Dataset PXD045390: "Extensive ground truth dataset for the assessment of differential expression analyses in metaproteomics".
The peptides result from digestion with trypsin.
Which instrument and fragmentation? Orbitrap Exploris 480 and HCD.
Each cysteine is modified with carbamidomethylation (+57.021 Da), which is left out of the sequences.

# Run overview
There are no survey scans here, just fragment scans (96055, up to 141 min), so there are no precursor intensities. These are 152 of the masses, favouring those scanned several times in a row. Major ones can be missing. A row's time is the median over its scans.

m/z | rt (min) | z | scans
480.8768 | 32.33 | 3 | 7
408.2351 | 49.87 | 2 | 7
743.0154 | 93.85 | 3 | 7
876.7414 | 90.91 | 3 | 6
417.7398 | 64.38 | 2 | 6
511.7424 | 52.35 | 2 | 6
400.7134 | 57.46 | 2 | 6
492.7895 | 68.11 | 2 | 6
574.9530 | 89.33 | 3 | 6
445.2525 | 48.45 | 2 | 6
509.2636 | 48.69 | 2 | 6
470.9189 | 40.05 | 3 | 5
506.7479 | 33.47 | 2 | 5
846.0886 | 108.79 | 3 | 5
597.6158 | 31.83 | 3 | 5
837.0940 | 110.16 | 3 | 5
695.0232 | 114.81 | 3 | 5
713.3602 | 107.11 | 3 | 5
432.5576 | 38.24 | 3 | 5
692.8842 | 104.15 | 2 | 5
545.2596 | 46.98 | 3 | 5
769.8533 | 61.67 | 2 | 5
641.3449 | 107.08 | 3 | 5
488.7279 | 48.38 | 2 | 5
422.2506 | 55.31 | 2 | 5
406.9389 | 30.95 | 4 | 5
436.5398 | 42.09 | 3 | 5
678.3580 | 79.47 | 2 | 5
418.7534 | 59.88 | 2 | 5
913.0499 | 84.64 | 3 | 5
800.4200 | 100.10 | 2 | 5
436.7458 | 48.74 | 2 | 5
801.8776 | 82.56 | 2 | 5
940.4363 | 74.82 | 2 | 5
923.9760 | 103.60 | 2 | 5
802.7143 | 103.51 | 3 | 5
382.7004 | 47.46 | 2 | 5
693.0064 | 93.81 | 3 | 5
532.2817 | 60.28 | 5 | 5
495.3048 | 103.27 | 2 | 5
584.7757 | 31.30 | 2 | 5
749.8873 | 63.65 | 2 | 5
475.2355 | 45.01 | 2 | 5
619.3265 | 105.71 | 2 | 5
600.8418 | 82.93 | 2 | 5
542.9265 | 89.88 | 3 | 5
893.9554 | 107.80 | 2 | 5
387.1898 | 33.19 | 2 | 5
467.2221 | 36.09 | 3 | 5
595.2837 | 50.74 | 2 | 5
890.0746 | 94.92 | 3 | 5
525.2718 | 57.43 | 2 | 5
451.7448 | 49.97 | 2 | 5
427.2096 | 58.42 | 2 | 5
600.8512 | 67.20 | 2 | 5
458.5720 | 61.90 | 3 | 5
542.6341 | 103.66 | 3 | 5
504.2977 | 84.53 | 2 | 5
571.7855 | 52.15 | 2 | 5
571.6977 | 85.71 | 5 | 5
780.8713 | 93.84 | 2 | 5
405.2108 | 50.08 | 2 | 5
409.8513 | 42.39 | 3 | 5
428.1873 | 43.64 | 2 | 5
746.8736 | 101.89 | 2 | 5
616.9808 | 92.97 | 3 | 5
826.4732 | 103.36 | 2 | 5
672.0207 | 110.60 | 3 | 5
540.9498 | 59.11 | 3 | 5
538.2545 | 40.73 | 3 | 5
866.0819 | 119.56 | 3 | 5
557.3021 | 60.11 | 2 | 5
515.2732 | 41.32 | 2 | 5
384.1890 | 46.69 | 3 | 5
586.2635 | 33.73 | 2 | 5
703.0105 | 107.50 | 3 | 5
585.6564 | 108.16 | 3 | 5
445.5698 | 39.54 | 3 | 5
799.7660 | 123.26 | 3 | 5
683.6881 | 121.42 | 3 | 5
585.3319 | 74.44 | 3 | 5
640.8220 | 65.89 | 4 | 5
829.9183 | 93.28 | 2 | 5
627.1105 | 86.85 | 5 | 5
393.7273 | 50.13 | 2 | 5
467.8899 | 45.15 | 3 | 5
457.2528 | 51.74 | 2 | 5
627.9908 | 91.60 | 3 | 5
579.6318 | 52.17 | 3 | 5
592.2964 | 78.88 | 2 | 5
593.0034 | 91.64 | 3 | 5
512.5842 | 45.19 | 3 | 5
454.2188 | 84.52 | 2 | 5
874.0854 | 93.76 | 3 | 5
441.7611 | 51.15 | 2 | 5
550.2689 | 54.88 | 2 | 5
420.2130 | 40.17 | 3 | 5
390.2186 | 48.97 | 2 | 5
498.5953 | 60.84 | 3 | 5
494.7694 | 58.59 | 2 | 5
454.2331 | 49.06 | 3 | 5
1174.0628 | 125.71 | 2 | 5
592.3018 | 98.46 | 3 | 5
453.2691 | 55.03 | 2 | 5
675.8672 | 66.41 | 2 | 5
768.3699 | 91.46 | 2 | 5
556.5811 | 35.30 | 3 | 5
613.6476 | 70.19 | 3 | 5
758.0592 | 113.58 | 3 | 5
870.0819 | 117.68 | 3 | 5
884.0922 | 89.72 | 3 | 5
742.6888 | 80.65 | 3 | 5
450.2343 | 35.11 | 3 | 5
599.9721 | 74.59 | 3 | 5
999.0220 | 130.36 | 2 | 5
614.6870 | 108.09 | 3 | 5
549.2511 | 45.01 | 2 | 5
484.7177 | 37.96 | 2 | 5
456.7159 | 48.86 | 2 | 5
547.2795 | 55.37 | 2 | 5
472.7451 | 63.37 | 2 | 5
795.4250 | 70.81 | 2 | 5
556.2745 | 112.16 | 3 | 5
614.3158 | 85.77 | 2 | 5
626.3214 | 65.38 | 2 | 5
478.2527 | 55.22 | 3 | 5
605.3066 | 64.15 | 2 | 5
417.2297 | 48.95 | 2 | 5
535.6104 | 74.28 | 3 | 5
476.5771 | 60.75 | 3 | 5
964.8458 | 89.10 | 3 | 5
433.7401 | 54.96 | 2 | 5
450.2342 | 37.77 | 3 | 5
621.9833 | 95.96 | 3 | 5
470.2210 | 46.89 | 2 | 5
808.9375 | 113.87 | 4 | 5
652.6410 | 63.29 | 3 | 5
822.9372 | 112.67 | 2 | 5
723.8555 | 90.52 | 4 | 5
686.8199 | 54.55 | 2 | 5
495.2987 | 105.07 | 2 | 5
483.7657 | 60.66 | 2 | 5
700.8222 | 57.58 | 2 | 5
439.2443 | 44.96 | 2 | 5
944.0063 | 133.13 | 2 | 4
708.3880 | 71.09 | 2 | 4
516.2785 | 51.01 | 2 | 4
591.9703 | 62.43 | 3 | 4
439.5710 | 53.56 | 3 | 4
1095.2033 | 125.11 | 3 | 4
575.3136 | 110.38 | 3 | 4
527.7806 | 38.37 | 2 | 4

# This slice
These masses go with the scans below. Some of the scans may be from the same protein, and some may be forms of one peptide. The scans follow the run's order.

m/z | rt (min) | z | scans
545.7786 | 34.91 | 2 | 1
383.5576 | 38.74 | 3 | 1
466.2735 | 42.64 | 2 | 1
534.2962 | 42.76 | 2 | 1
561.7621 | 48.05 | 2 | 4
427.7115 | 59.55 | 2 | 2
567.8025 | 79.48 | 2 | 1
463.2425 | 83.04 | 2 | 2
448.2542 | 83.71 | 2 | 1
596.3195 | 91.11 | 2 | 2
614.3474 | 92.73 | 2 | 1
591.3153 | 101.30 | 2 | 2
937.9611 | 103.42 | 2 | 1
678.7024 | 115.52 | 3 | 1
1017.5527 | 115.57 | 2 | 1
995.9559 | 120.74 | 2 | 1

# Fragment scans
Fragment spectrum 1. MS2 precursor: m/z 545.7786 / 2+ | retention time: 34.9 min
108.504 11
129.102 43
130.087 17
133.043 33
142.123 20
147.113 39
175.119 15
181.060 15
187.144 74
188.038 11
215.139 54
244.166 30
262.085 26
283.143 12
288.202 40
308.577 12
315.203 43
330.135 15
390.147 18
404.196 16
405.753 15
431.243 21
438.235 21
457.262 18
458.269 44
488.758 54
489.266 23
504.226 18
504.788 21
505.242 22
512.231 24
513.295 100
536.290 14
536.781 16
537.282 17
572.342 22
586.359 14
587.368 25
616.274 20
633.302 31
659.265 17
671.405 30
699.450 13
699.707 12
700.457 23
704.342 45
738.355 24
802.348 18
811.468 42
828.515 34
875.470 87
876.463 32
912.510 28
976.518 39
Labelled peaks: -
Candidates, best first: none found
Some peaks fit a peptide that may have been co-isolated: CHTIM(+15.99)NCAQTCPK, charge 3, m/z 546.23; its peaks: y1 147.113, y2 244.166, y3 404.196, y4 505.242, b4 512.231, y5 633.302, b5 659.265, y6 704.342

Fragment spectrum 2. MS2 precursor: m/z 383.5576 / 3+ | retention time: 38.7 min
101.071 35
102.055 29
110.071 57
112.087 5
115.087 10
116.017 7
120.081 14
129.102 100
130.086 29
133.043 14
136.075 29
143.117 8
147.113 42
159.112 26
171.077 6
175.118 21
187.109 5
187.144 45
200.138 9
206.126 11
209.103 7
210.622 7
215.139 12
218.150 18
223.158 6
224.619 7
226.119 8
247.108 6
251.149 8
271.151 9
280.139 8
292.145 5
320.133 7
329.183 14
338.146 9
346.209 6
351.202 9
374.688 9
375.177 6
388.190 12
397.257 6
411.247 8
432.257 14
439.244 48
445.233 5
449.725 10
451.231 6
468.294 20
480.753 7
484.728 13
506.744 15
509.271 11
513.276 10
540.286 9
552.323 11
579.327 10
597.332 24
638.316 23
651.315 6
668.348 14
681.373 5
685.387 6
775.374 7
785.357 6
Labelled peaks:
- 102.055: immonium E
- 110.071: immonium H
- 112.087: immonium R-NH3
- 129.102: y1-H2O
- 130.086: y1-NH3
- 147.113: y1
- 271.151: b2
- 320.133: int. EAH-H2O
- 338.146: int. EAH
- 397.257: y3
- 411.247: a4
- 439.244: b4
- 445.233: b8++
- 451.231: int. LEAH
- 468.294: y4
- 552.323: b5
- 579.327: y5-H2O
- 597.332: y5
- 681.373: b6
Candidates, best first:
1) NRPALEAHLK (high)
Likely also present: M(+15.99)NIHEYQAK, charge 3, m/z 383.85; its peaks: y2 218.150, y3 346.209, y4 509.271, y5 638.316, y6 775.374

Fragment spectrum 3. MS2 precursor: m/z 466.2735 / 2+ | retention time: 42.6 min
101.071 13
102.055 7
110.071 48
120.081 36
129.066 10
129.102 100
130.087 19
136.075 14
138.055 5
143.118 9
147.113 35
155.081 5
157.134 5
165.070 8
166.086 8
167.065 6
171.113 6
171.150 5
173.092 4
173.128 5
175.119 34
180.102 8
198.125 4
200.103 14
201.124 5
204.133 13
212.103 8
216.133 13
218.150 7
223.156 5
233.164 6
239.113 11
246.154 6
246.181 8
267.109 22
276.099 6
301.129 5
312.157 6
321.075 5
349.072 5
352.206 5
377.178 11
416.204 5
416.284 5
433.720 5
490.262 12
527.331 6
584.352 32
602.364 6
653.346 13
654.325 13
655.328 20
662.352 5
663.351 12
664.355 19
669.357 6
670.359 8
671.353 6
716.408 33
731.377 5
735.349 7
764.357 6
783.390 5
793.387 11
Labelled peaks:
- 129.102: y1-H2O
- 130.087: y1-NH3
- 147.113: y1
- 198.125: b2-H2O
- 216.133: b2
- 246.181: y2
- 416.284: y4
- 602.364: y5
- 716.408: y6
Candidates, best first:
1) SKNWGIVK (fairly high)

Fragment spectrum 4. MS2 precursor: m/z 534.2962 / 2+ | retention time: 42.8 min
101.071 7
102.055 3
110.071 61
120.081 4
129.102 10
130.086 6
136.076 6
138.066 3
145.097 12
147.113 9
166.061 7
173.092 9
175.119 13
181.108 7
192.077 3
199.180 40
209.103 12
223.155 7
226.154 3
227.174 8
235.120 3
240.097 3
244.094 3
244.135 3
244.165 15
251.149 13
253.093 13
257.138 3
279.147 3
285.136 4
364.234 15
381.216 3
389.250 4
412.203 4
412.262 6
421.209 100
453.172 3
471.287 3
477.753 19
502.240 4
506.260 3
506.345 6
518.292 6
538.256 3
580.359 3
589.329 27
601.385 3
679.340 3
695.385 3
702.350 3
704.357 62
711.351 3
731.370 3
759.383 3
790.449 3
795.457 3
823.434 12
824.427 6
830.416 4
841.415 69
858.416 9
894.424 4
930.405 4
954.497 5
Labelled peaks:
- 102.055: immonium E
- 110.071: immonium H
- 175.119: y1
- 199.180: a2
- 223.155: int. IH-CO
- 227.174: b2
- 251.149: int. IH
- 253.093: int. HD
- 364.234: b3
- 389.250: y3
- 412.203: y7-H2O++
- 421.209: y7++
- 453.172: int. HDAE
- 477.753: y8++
- 518.292: y4
- 589.329: y5
- 679.340: b6
- 704.357: y6
- 841.415: y7
- 954.497: y8
Candidates, best first:
1) IIHDAELTR (high)

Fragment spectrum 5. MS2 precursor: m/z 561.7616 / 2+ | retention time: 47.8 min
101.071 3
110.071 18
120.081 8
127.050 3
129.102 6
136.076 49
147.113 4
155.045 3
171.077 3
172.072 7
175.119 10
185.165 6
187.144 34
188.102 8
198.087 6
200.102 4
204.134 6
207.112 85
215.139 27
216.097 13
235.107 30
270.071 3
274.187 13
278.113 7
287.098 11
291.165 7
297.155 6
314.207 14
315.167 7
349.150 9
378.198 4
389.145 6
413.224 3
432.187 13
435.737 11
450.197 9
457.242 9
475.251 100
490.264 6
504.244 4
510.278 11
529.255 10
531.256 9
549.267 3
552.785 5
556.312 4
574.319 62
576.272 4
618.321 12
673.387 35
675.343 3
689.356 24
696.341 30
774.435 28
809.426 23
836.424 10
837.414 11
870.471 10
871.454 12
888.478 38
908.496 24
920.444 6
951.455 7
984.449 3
Labelled peaks:
- 101.071: immonium Q
- 120.081: immonium F
- 155.045: b2-NH3
- 172.072: b2
- 175.119: y1
- 270.071: b3-NH3
- 274.187: y2
- 287.098: b3
- 490.264: y4
- 618.321: y5
- 689.356: y6
- 836.424: y7
- 951.455: y8
Candidates, best first:
1) GNDFAQTDVR (fairly high)
Likely also present: AYNTVVPSSGK, charge 2, m/z 561.79; its peaks: y1 147.113, y2 204.134, b2 235.107, y3 291.165, b3 349.150, y4 378.198, b4 450.197, y5 475.251, b5 549.267, y6 574.319, y7 673.387, y8 774.435, y9 888.478

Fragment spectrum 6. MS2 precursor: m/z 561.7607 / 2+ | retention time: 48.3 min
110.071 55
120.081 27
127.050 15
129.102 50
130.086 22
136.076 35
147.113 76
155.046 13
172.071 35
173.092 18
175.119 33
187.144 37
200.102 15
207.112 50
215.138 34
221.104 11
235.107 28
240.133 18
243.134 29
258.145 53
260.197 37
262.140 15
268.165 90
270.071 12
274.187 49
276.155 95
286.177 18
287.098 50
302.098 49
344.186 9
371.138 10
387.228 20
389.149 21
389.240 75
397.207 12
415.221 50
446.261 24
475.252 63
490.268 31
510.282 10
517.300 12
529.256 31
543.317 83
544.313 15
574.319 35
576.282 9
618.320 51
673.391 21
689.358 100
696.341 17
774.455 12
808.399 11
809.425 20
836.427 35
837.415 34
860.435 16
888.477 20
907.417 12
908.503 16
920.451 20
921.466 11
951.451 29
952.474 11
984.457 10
Same precursor as scan 5 and at about the same time. Shared peaks include scan 5's b2, b3, y1, y2, y5, y6, y7 and y8.
Labelled peaks:
- 120.081: immonium F
- 155.046: b2-NH3
- 172.071: b2
- 175.119: y1
- 270.071: b3-NH3
- 274.187: y2
- 287.098: b3
- 618.320: y5
- 689.358: y6
- 836.427: y7
- 951.451: y8
Candidates, best first:
1) GNDFAQTDVR (high)
Likely also present: AYNTVVPSSGK, charge 2, m/z 561.79; its peaks: y1 147.113, b2 235.107, y5 475.252, y6 574.319, y7 673.391, y9 888.477

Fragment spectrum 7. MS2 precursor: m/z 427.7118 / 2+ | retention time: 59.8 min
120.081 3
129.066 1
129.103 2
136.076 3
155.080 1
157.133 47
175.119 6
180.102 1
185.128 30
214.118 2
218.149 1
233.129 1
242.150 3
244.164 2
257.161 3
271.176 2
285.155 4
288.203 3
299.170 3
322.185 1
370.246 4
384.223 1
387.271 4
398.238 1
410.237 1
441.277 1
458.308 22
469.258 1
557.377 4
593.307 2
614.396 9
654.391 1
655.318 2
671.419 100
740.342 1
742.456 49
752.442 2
Labelled peaks:
- 120.081: immonium F
- 175.119: y1
- 322.185: y2
- 469.258: y3
- 655.318: y5
Candidates, best first:
1) QADAFFR (fairly high)
Likely also present: LAGGVAVIR, charge 2, m/z 428.27; its peaks: b2 185.128, b3 242.150, y2 288.203, b4 299.170, y3 387.271, b5 398.238, y4 458.308, y5 557.377, y6 614.396, y7 671.419, y8 742.456

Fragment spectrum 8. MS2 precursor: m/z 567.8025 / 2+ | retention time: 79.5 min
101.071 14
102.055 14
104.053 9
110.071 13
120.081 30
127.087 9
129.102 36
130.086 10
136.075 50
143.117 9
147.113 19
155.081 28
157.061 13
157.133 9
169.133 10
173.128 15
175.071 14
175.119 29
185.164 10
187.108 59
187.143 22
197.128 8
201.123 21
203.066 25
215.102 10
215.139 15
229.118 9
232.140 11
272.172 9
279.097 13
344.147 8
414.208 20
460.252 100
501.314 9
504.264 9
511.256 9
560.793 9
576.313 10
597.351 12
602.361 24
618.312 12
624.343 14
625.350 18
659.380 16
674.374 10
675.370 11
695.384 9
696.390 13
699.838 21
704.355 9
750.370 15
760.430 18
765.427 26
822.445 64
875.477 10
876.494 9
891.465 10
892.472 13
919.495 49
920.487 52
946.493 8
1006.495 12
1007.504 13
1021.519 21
Labelled peaks:
- 136.075: immonium Y
- 175.119: y1
- 187.108: a2
- 215.102: b2
- 460.252: y8++
- 501.314: y4
- 602.361: y5
- 765.427: y6
- 822.445: y7
- 919.495: y8
Candidates, best first:
1) DVPGYTNLVR at M+1 (high)

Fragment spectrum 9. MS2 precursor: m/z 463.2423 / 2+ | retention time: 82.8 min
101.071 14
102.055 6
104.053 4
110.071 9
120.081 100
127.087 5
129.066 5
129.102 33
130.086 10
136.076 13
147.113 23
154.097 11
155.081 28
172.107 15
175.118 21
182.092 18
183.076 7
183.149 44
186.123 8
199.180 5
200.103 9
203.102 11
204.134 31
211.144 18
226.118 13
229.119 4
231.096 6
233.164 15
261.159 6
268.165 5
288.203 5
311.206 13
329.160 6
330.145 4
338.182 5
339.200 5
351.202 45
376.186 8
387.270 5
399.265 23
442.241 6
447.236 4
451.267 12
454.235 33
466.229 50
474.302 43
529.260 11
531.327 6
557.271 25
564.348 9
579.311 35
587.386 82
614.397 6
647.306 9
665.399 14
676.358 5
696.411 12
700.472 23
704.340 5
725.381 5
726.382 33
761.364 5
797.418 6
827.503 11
Labelled peaks:
- 101.071: a1
- 120.081: immonium F
- 129.102: y1-H2O
- 130.086: y1-NH3
- 147.113: y1
- 172.107: a2
- 182.092: b2-H2O
- 183.076: b2-NH3
- 186.123: y2-H2O
- 200.103: b2
- 204.134: y2
- 229.119: int. LD
- 233.164: int. FL-CO
- 261.159: int. FL
- 329.160: b3-H2O
- 330.145: b3-NH3
- 351.202: y3
- 376.186: int. FLD
- 442.241: b4-H2O
- 454.235: precursor-H2O++
- 466.229: y4
- 557.271: b5-H2O
- 579.311: y5
- 704.340: b6-H2O
- 726.382: y6
- 761.364: b7-H2O
- 797.418: y7
Candidates, best first:
1) QAFLDFGK (high)
Likely also present: AGPILSVLR, charge 2, m/z 463.29; its peaks: b2 129.066, y1 175.118, b3 226.118, y2 288.203, b4 339.200, y3 387.270, y4 474.302, y5 587.386, y6 700.472

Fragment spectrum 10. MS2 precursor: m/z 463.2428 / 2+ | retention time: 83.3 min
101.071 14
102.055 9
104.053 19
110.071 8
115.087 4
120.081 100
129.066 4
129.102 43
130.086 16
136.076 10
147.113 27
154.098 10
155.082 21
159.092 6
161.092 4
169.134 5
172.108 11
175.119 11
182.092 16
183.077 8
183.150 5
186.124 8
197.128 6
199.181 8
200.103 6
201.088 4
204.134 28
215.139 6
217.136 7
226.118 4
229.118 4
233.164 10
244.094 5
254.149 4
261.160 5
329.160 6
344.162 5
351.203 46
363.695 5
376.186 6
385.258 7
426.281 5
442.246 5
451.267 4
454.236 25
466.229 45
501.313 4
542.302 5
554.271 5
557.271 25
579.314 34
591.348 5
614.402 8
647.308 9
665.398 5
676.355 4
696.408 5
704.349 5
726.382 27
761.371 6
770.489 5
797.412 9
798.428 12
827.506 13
Same precursor as scan 9 and at about the same time. The peaks in common include scan 9's b2, y1, y2, y3, y4, y5, y6 and y7.
Labelled peaks:
- 101.071: a1
- 120.081: immonium F
- 129.102: y1-H2O
- 130.086: y1-NH3
- 147.113: y1
- 172.108: a2
- 182.092: b2-H2O
- 183.077: b2-NH3
- 186.124: y2-H2O
- 200.103: b2
- 204.134: y2
- 229.118: int. LD
- 233.164: int. FL-CO
- 261.160: int. FL
- 329.160: b3-H2O
- 351.203: y3
- 363.695: y6++
- 376.186: int. FLD
- 442.246: b4-H2O
- 454.236: precursor-H2O++
- 466.229: y4
- 557.271: b5-H2O
- 579.314: y5
- 726.382: y6
- 797.412: y7
Candidates, best first:
1) QAFLDFGK (high)

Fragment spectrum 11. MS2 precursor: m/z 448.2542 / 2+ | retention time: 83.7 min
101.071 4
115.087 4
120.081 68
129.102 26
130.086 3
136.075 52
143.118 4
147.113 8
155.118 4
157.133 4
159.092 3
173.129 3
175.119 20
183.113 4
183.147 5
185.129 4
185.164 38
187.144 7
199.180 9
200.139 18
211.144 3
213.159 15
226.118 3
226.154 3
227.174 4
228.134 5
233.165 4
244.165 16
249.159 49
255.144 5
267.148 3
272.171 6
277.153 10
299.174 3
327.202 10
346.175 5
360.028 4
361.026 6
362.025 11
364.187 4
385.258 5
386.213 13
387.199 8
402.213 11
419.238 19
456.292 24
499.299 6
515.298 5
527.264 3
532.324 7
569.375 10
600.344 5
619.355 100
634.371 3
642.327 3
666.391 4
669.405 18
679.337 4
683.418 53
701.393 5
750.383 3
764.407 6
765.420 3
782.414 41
Labelled peaks:
- 120.081: immonium F
- 136.075: immonium Y
- 175.119: y1
- 183.147: int. LP-CO
- 211.144: int. LP
- 249.159: a2
- 277.153: b2
- 346.175: b3-H2O
- 364.187: b3
- 402.213: y3-NH3
- 419.238: y3
- 515.298: y4-NH3
- 532.324: y4
- 619.355: y5
- 764.407: y6-H2O
- 782.414: y6
Candidates, best first:
1) IYSLPFR (fairly high)

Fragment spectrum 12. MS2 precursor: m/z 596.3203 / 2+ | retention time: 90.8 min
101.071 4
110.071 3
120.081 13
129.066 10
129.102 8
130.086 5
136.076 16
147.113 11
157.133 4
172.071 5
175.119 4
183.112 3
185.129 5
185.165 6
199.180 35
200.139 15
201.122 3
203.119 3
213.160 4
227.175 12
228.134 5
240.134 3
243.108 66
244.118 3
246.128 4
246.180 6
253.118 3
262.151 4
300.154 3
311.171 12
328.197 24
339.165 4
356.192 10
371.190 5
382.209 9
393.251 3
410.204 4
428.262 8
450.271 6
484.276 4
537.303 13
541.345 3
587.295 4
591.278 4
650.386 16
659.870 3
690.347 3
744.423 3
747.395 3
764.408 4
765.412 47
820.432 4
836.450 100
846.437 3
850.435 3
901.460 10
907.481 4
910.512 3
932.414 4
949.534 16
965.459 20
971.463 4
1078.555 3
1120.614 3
Labelled peaks:
- 101.071: a2
- 120.081: immonium F
- 129.066: b2
- 129.102: y1-H2O
- 130.086: y1-NH3
- 147.113: y1
- 157.133: int. IA-CO
- 172.071: int. GN
- 183.112: int. LS-H2O
- 185.129: int. IA
- 200.139: int. NI-CO
- 201.122: int. LS
- 228.134: int. NI
- 243.108: b3
- 246.180: y2
- 300.154: int. IAD
- 328.197: a4
- 339.165: b4-NH3
- 356.192: b4
- 393.251: y3
- 410.204: b5-NH3
- 450.271: y4
- 537.303: y5
- 650.386: y6
- 765.412: y7
- 836.450: y8
- 949.534: y9
Candidates, best first:
1) AGNIADLSGFVK (high)

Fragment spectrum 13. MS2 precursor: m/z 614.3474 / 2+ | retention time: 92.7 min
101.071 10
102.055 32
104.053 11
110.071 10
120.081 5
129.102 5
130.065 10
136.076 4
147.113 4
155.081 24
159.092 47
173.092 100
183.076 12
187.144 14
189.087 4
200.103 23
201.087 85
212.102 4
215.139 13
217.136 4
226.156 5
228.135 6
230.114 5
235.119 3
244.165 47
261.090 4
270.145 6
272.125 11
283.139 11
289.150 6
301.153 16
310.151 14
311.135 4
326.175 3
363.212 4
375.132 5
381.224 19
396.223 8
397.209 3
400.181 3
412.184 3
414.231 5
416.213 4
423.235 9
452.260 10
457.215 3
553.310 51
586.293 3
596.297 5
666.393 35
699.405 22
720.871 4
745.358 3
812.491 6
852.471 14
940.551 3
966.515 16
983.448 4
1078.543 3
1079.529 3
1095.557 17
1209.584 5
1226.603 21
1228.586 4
Labelled peaks:
- 101.071: immonium Q
- 129.102: y1-H2O
- 147.113: y1
- 189.087: b2
- 270.145: b3-H2O
- 301.153: y3-H2O
- 414.231: y4-H2O
- 416.213: b4
- 699.405: y7
- 812.491: y8
- 940.551: y9
Candidates, best first:
1) STVQLPGILDGK (fairly high)
Likely also present: AEAQTLMENWLTAHPK, charge 3, m/z 613.97; its peaks: b2 201.087, y2 244.165, b3 272.125, y3 381.224, b4 400.181, y4 452.260, y5 553.310, y6 666.393, b7 745.358, y7 852.471, y8 966.515, y9 1095.557, y10 1226.603

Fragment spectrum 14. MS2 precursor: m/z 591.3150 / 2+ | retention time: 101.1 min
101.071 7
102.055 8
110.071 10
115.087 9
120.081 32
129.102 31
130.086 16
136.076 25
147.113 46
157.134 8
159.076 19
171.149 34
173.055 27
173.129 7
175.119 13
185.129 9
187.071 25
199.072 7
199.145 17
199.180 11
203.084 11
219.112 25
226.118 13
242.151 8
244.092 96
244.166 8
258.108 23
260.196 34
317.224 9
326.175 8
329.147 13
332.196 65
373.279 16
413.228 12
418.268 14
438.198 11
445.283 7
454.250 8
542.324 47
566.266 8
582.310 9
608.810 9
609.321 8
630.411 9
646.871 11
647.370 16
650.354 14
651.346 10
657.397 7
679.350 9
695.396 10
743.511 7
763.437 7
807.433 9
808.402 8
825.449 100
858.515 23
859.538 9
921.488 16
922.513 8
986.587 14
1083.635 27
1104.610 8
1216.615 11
Labelled peaks:
- 120.081: immonium F
- 129.102: y1-H2O
- 130.086: y1-NH3
- 136.076: immonium Y
- 147.113: y1
- 173.055: b2
- 242.151: int. GAI
- 244.092: b3
- 260.196: y2
- 332.196: int. AFL
- 413.228: y7++
- 582.310: precursor-H2O++
- 807.433: y7-H2O
- 825.449: y7
Candidates, best first:
1) DGAIPSYAFLK (high)

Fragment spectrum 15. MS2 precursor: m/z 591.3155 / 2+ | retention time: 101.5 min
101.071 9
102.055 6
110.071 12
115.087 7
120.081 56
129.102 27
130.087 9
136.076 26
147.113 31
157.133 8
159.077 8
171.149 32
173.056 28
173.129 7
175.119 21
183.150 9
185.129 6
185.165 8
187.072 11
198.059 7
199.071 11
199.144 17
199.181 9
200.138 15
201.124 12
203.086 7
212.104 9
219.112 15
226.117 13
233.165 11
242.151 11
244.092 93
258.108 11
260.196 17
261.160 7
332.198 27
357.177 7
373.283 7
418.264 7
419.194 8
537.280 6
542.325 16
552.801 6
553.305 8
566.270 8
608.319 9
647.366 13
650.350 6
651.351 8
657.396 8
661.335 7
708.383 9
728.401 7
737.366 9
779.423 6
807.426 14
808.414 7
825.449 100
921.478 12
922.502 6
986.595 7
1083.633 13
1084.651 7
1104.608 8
The same precursor as scan 14 and at about the same time. Recurring here: that scan's b2, b3, y1, y2 and y7.
Labelled peaks:
- 120.081: immonium F
- 129.102: y1-H2O
- 130.087: y1-NH3
- 136.076: immonium Y
- 147.113: y1
- 157.133: int. AI-CO
- 173.056: b2
- 185.129: int. AI
- 219.112: int. AF
- 233.165: int. FL-CO
- 242.151: int. GAI
- 244.092: b3
- 260.196: y2
- 261.160: int. FL
- 332.198: int. AFL
- 357.177: b4
- 419.194: int. PSYA
- 728.401: y6
- 825.449: y7
Candidates, best first:
1) DGAIPSYAFLK (high)

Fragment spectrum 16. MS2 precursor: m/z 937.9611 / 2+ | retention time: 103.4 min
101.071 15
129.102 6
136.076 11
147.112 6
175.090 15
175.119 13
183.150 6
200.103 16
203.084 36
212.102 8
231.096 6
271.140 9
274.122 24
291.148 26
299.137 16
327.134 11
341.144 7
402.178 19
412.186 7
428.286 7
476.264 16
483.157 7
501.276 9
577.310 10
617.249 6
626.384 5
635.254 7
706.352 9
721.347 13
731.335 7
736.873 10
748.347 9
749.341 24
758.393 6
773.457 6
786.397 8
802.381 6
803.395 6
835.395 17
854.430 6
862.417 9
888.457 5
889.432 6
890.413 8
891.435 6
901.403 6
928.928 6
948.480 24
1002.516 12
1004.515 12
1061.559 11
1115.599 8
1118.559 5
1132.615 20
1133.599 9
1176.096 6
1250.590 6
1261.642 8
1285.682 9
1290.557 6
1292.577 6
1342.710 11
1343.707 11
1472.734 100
Labelled peaks: -
Candidates, best first: unknown

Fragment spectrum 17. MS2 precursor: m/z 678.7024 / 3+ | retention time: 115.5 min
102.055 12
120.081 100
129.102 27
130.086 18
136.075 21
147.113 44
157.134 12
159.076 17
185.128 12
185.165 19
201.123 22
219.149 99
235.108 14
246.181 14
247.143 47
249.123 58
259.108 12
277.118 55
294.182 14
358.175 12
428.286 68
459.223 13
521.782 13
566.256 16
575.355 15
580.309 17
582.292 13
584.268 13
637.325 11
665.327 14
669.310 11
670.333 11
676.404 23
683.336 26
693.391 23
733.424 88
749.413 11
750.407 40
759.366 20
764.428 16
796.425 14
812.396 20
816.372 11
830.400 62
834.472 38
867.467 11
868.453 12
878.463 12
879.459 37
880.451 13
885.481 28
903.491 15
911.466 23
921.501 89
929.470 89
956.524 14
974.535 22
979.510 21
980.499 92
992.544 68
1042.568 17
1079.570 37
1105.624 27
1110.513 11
Labelled peaks:
- 102.055: immonium E
- 120.081: immonium F
- 129.102: y1-H2O
- 130.086: y1-NH3
- 147.113: y1
- 157.134: int. IA-CO
- 159.076: int. TG
- 185.128: int. IA
- 201.123: int. VT
- 219.149: a2
- 247.143: b2
- 249.123: int. TF
- 428.286: y4
- 575.355: y5
- 676.404: y6
- 693.391: y15-H2O++
- 733.424: y7
- 759.366: b8
- 812.396: b9-H2O
- 830.400: b9
- 834.472: y8
- 885.481: y19-H2O++
- 903.491: y9-H2O
- 911.466: b10-H2O
- 921.501: y9
- 929.470: b10
- 974.535: y10-H2O
- 992.544: y10
- 1105.624: y11
Candidates, best first:
1) FVTGPEGAAVIASTGTFPALK (high)

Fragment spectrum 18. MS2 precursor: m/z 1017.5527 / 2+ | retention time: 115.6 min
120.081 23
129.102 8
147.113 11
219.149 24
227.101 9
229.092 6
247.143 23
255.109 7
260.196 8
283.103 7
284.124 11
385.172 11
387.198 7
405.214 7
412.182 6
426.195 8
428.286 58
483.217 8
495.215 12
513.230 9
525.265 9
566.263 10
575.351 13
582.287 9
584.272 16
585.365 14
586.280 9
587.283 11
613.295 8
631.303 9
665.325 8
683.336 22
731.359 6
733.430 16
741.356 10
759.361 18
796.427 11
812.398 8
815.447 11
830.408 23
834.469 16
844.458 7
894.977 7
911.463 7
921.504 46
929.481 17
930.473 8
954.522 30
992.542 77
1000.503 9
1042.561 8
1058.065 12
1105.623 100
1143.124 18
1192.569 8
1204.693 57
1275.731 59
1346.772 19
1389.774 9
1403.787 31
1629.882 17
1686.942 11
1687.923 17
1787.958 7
The same neutral mass as scan 17, at another charge and at about the same time. Shared peaks include scan 17's y1, y4, y5, y7, y8, y9, y10 and y11.
Labelled peaks:
- 120.081: immonium F
- 129.102: y1-H2O
- 147.113: y1
- 219.149: a2
- 227.101: int. PE
- 247.143: b2
- 260.196: y2
- 284.124: int. GPE
- 385.172: int. TGPE
- 387.198: b4-H2O
- 405.214: b4
- 426.195: int. PEGAA
- 428.286: y4
- 525.265: int. PEGAAV
- 575.351: y5
- 613.295: b6-H2O
- 631.303: b6
- 733.430: y7
- 741.356: b8-H2O
- 759.361: b8
- 812.398: b9-H2O
- 815.447: y17++
- 830.408: b9
- 834.469: y8
- 911.463: b10-H2O
- 921.504: y9
- 929.481: b10
- 992.542: y10
- 1042.561: b11
- 1105.623: y11
- 1204.693: y12
- 1275.731: y13
- 1346.772: y14
- 1403.787: y15
- 1629.882: y17
- 1787.958: y19
Candidates, best first:
1) FVTGPEGAAVIASTGTFPALK (high)

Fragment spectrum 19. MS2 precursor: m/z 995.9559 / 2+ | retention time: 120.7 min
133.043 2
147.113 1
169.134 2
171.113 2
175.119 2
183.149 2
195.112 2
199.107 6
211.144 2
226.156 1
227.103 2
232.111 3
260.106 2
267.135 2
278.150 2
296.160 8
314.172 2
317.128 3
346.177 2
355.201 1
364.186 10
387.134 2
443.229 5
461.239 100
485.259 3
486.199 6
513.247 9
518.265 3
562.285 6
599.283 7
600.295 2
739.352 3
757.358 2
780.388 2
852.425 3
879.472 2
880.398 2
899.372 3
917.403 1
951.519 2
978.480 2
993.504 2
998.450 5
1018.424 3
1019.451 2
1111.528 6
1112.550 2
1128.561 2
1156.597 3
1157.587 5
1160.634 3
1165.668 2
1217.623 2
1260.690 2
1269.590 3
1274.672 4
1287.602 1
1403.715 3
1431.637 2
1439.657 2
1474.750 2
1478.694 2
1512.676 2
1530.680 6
Labelled peaks:
- 133.043: a1
- 171.113: int. TP-CO
- 195.112: int. PP
- 199.107: int. TP
- 232.111: a2
- 260.106: b2
- 267.135: y2
- 278.150: int. TPP-H2O
- 296.160: int. TPP
- 317.128: b3
- 346.177: y3-H2O
- 364.186: y3
- 387.134: int. PCE
- 443.229: y4-H2O
- 461.239: y4
- 486.199: int. VPCE
- 513.247: b5
- 562.285: y5
- 599.283: int. PCEVI
- 880.398: y8
- 899.372: b8
- 998.450: b9
- 1111.528: b10
- 1269.590: b12
- 1478.694: y13
- 1512.676: b14-H2O
- 1530.680: b14
Candidates, best first:
1) CVGPVPCEVISACTPPTF (high)

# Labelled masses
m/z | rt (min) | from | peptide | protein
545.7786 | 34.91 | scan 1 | not assigned | -
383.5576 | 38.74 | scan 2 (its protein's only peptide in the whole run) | NRPALEAHLK | hemAT (rests on one peptide)
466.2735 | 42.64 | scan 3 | SKNWGIVK | Substrate-binding component of ABC transporter (Q1M3F7)
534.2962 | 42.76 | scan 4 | IIHDAELTR | vapC
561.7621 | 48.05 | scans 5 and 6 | GNDFAQTDVR | vapC
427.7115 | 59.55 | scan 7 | QADAFFR | vapC
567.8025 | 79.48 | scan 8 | DVPGYTNLVR at M+1 | Substrate-binding component of ABC transporter (Q1M3F7)
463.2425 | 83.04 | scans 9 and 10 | QAFLDFGK | vapC
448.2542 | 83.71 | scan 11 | IYSLPFR | Substrate-binding component of ABC transporter (Q1M3F7)
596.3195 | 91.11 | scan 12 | AGNIADLSGFVK | Substrate-binding component of ABC transporter (Q1M3F7)
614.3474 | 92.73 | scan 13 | STVQLPGILDGK | Substrate-binding component of ABC transporter (Q1M3F7)
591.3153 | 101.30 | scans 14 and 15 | DGAIPSYAFLK | Substrate-binding component of ABC transporter (Q1M3F7)
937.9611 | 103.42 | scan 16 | not assigned | -
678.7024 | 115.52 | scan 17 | FVTGPEGAAVIASTGTFPALK | Substrate-binding component of ABC transporter (Q1M3F7)
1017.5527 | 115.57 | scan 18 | FVTGPEGAAVIASTGTFPALK | Substrate-binding component of ABC transporter (Q1M3F7)
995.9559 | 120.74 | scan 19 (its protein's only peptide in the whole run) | CVGPVPCEVISACTPPTF | Aldehyde dehydrogenase-like protein (Q1M443) (rests on one peptide)

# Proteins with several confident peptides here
- Scans 3, 8, 11, 12, 13, 14, 15, 17 and 18: 7 peptides of Substrate-binding component of ABC transporter (pRL120659, Q1M3F7, Rhizobium johnstonii). These scans cover residues 104-125, 147-153, 209-220, 244-254, 293-300 and 337-357 of its 432 residues.
- Scans 4, 5, 6, 7, 9 and 10: 4 peptides of Ribonuclease VapC (vapC, Q1M8C1, Rhizobium johnstonii). These scans cover residues 24-32, 56-62, 81-88 and 117-126 of its 128 residues.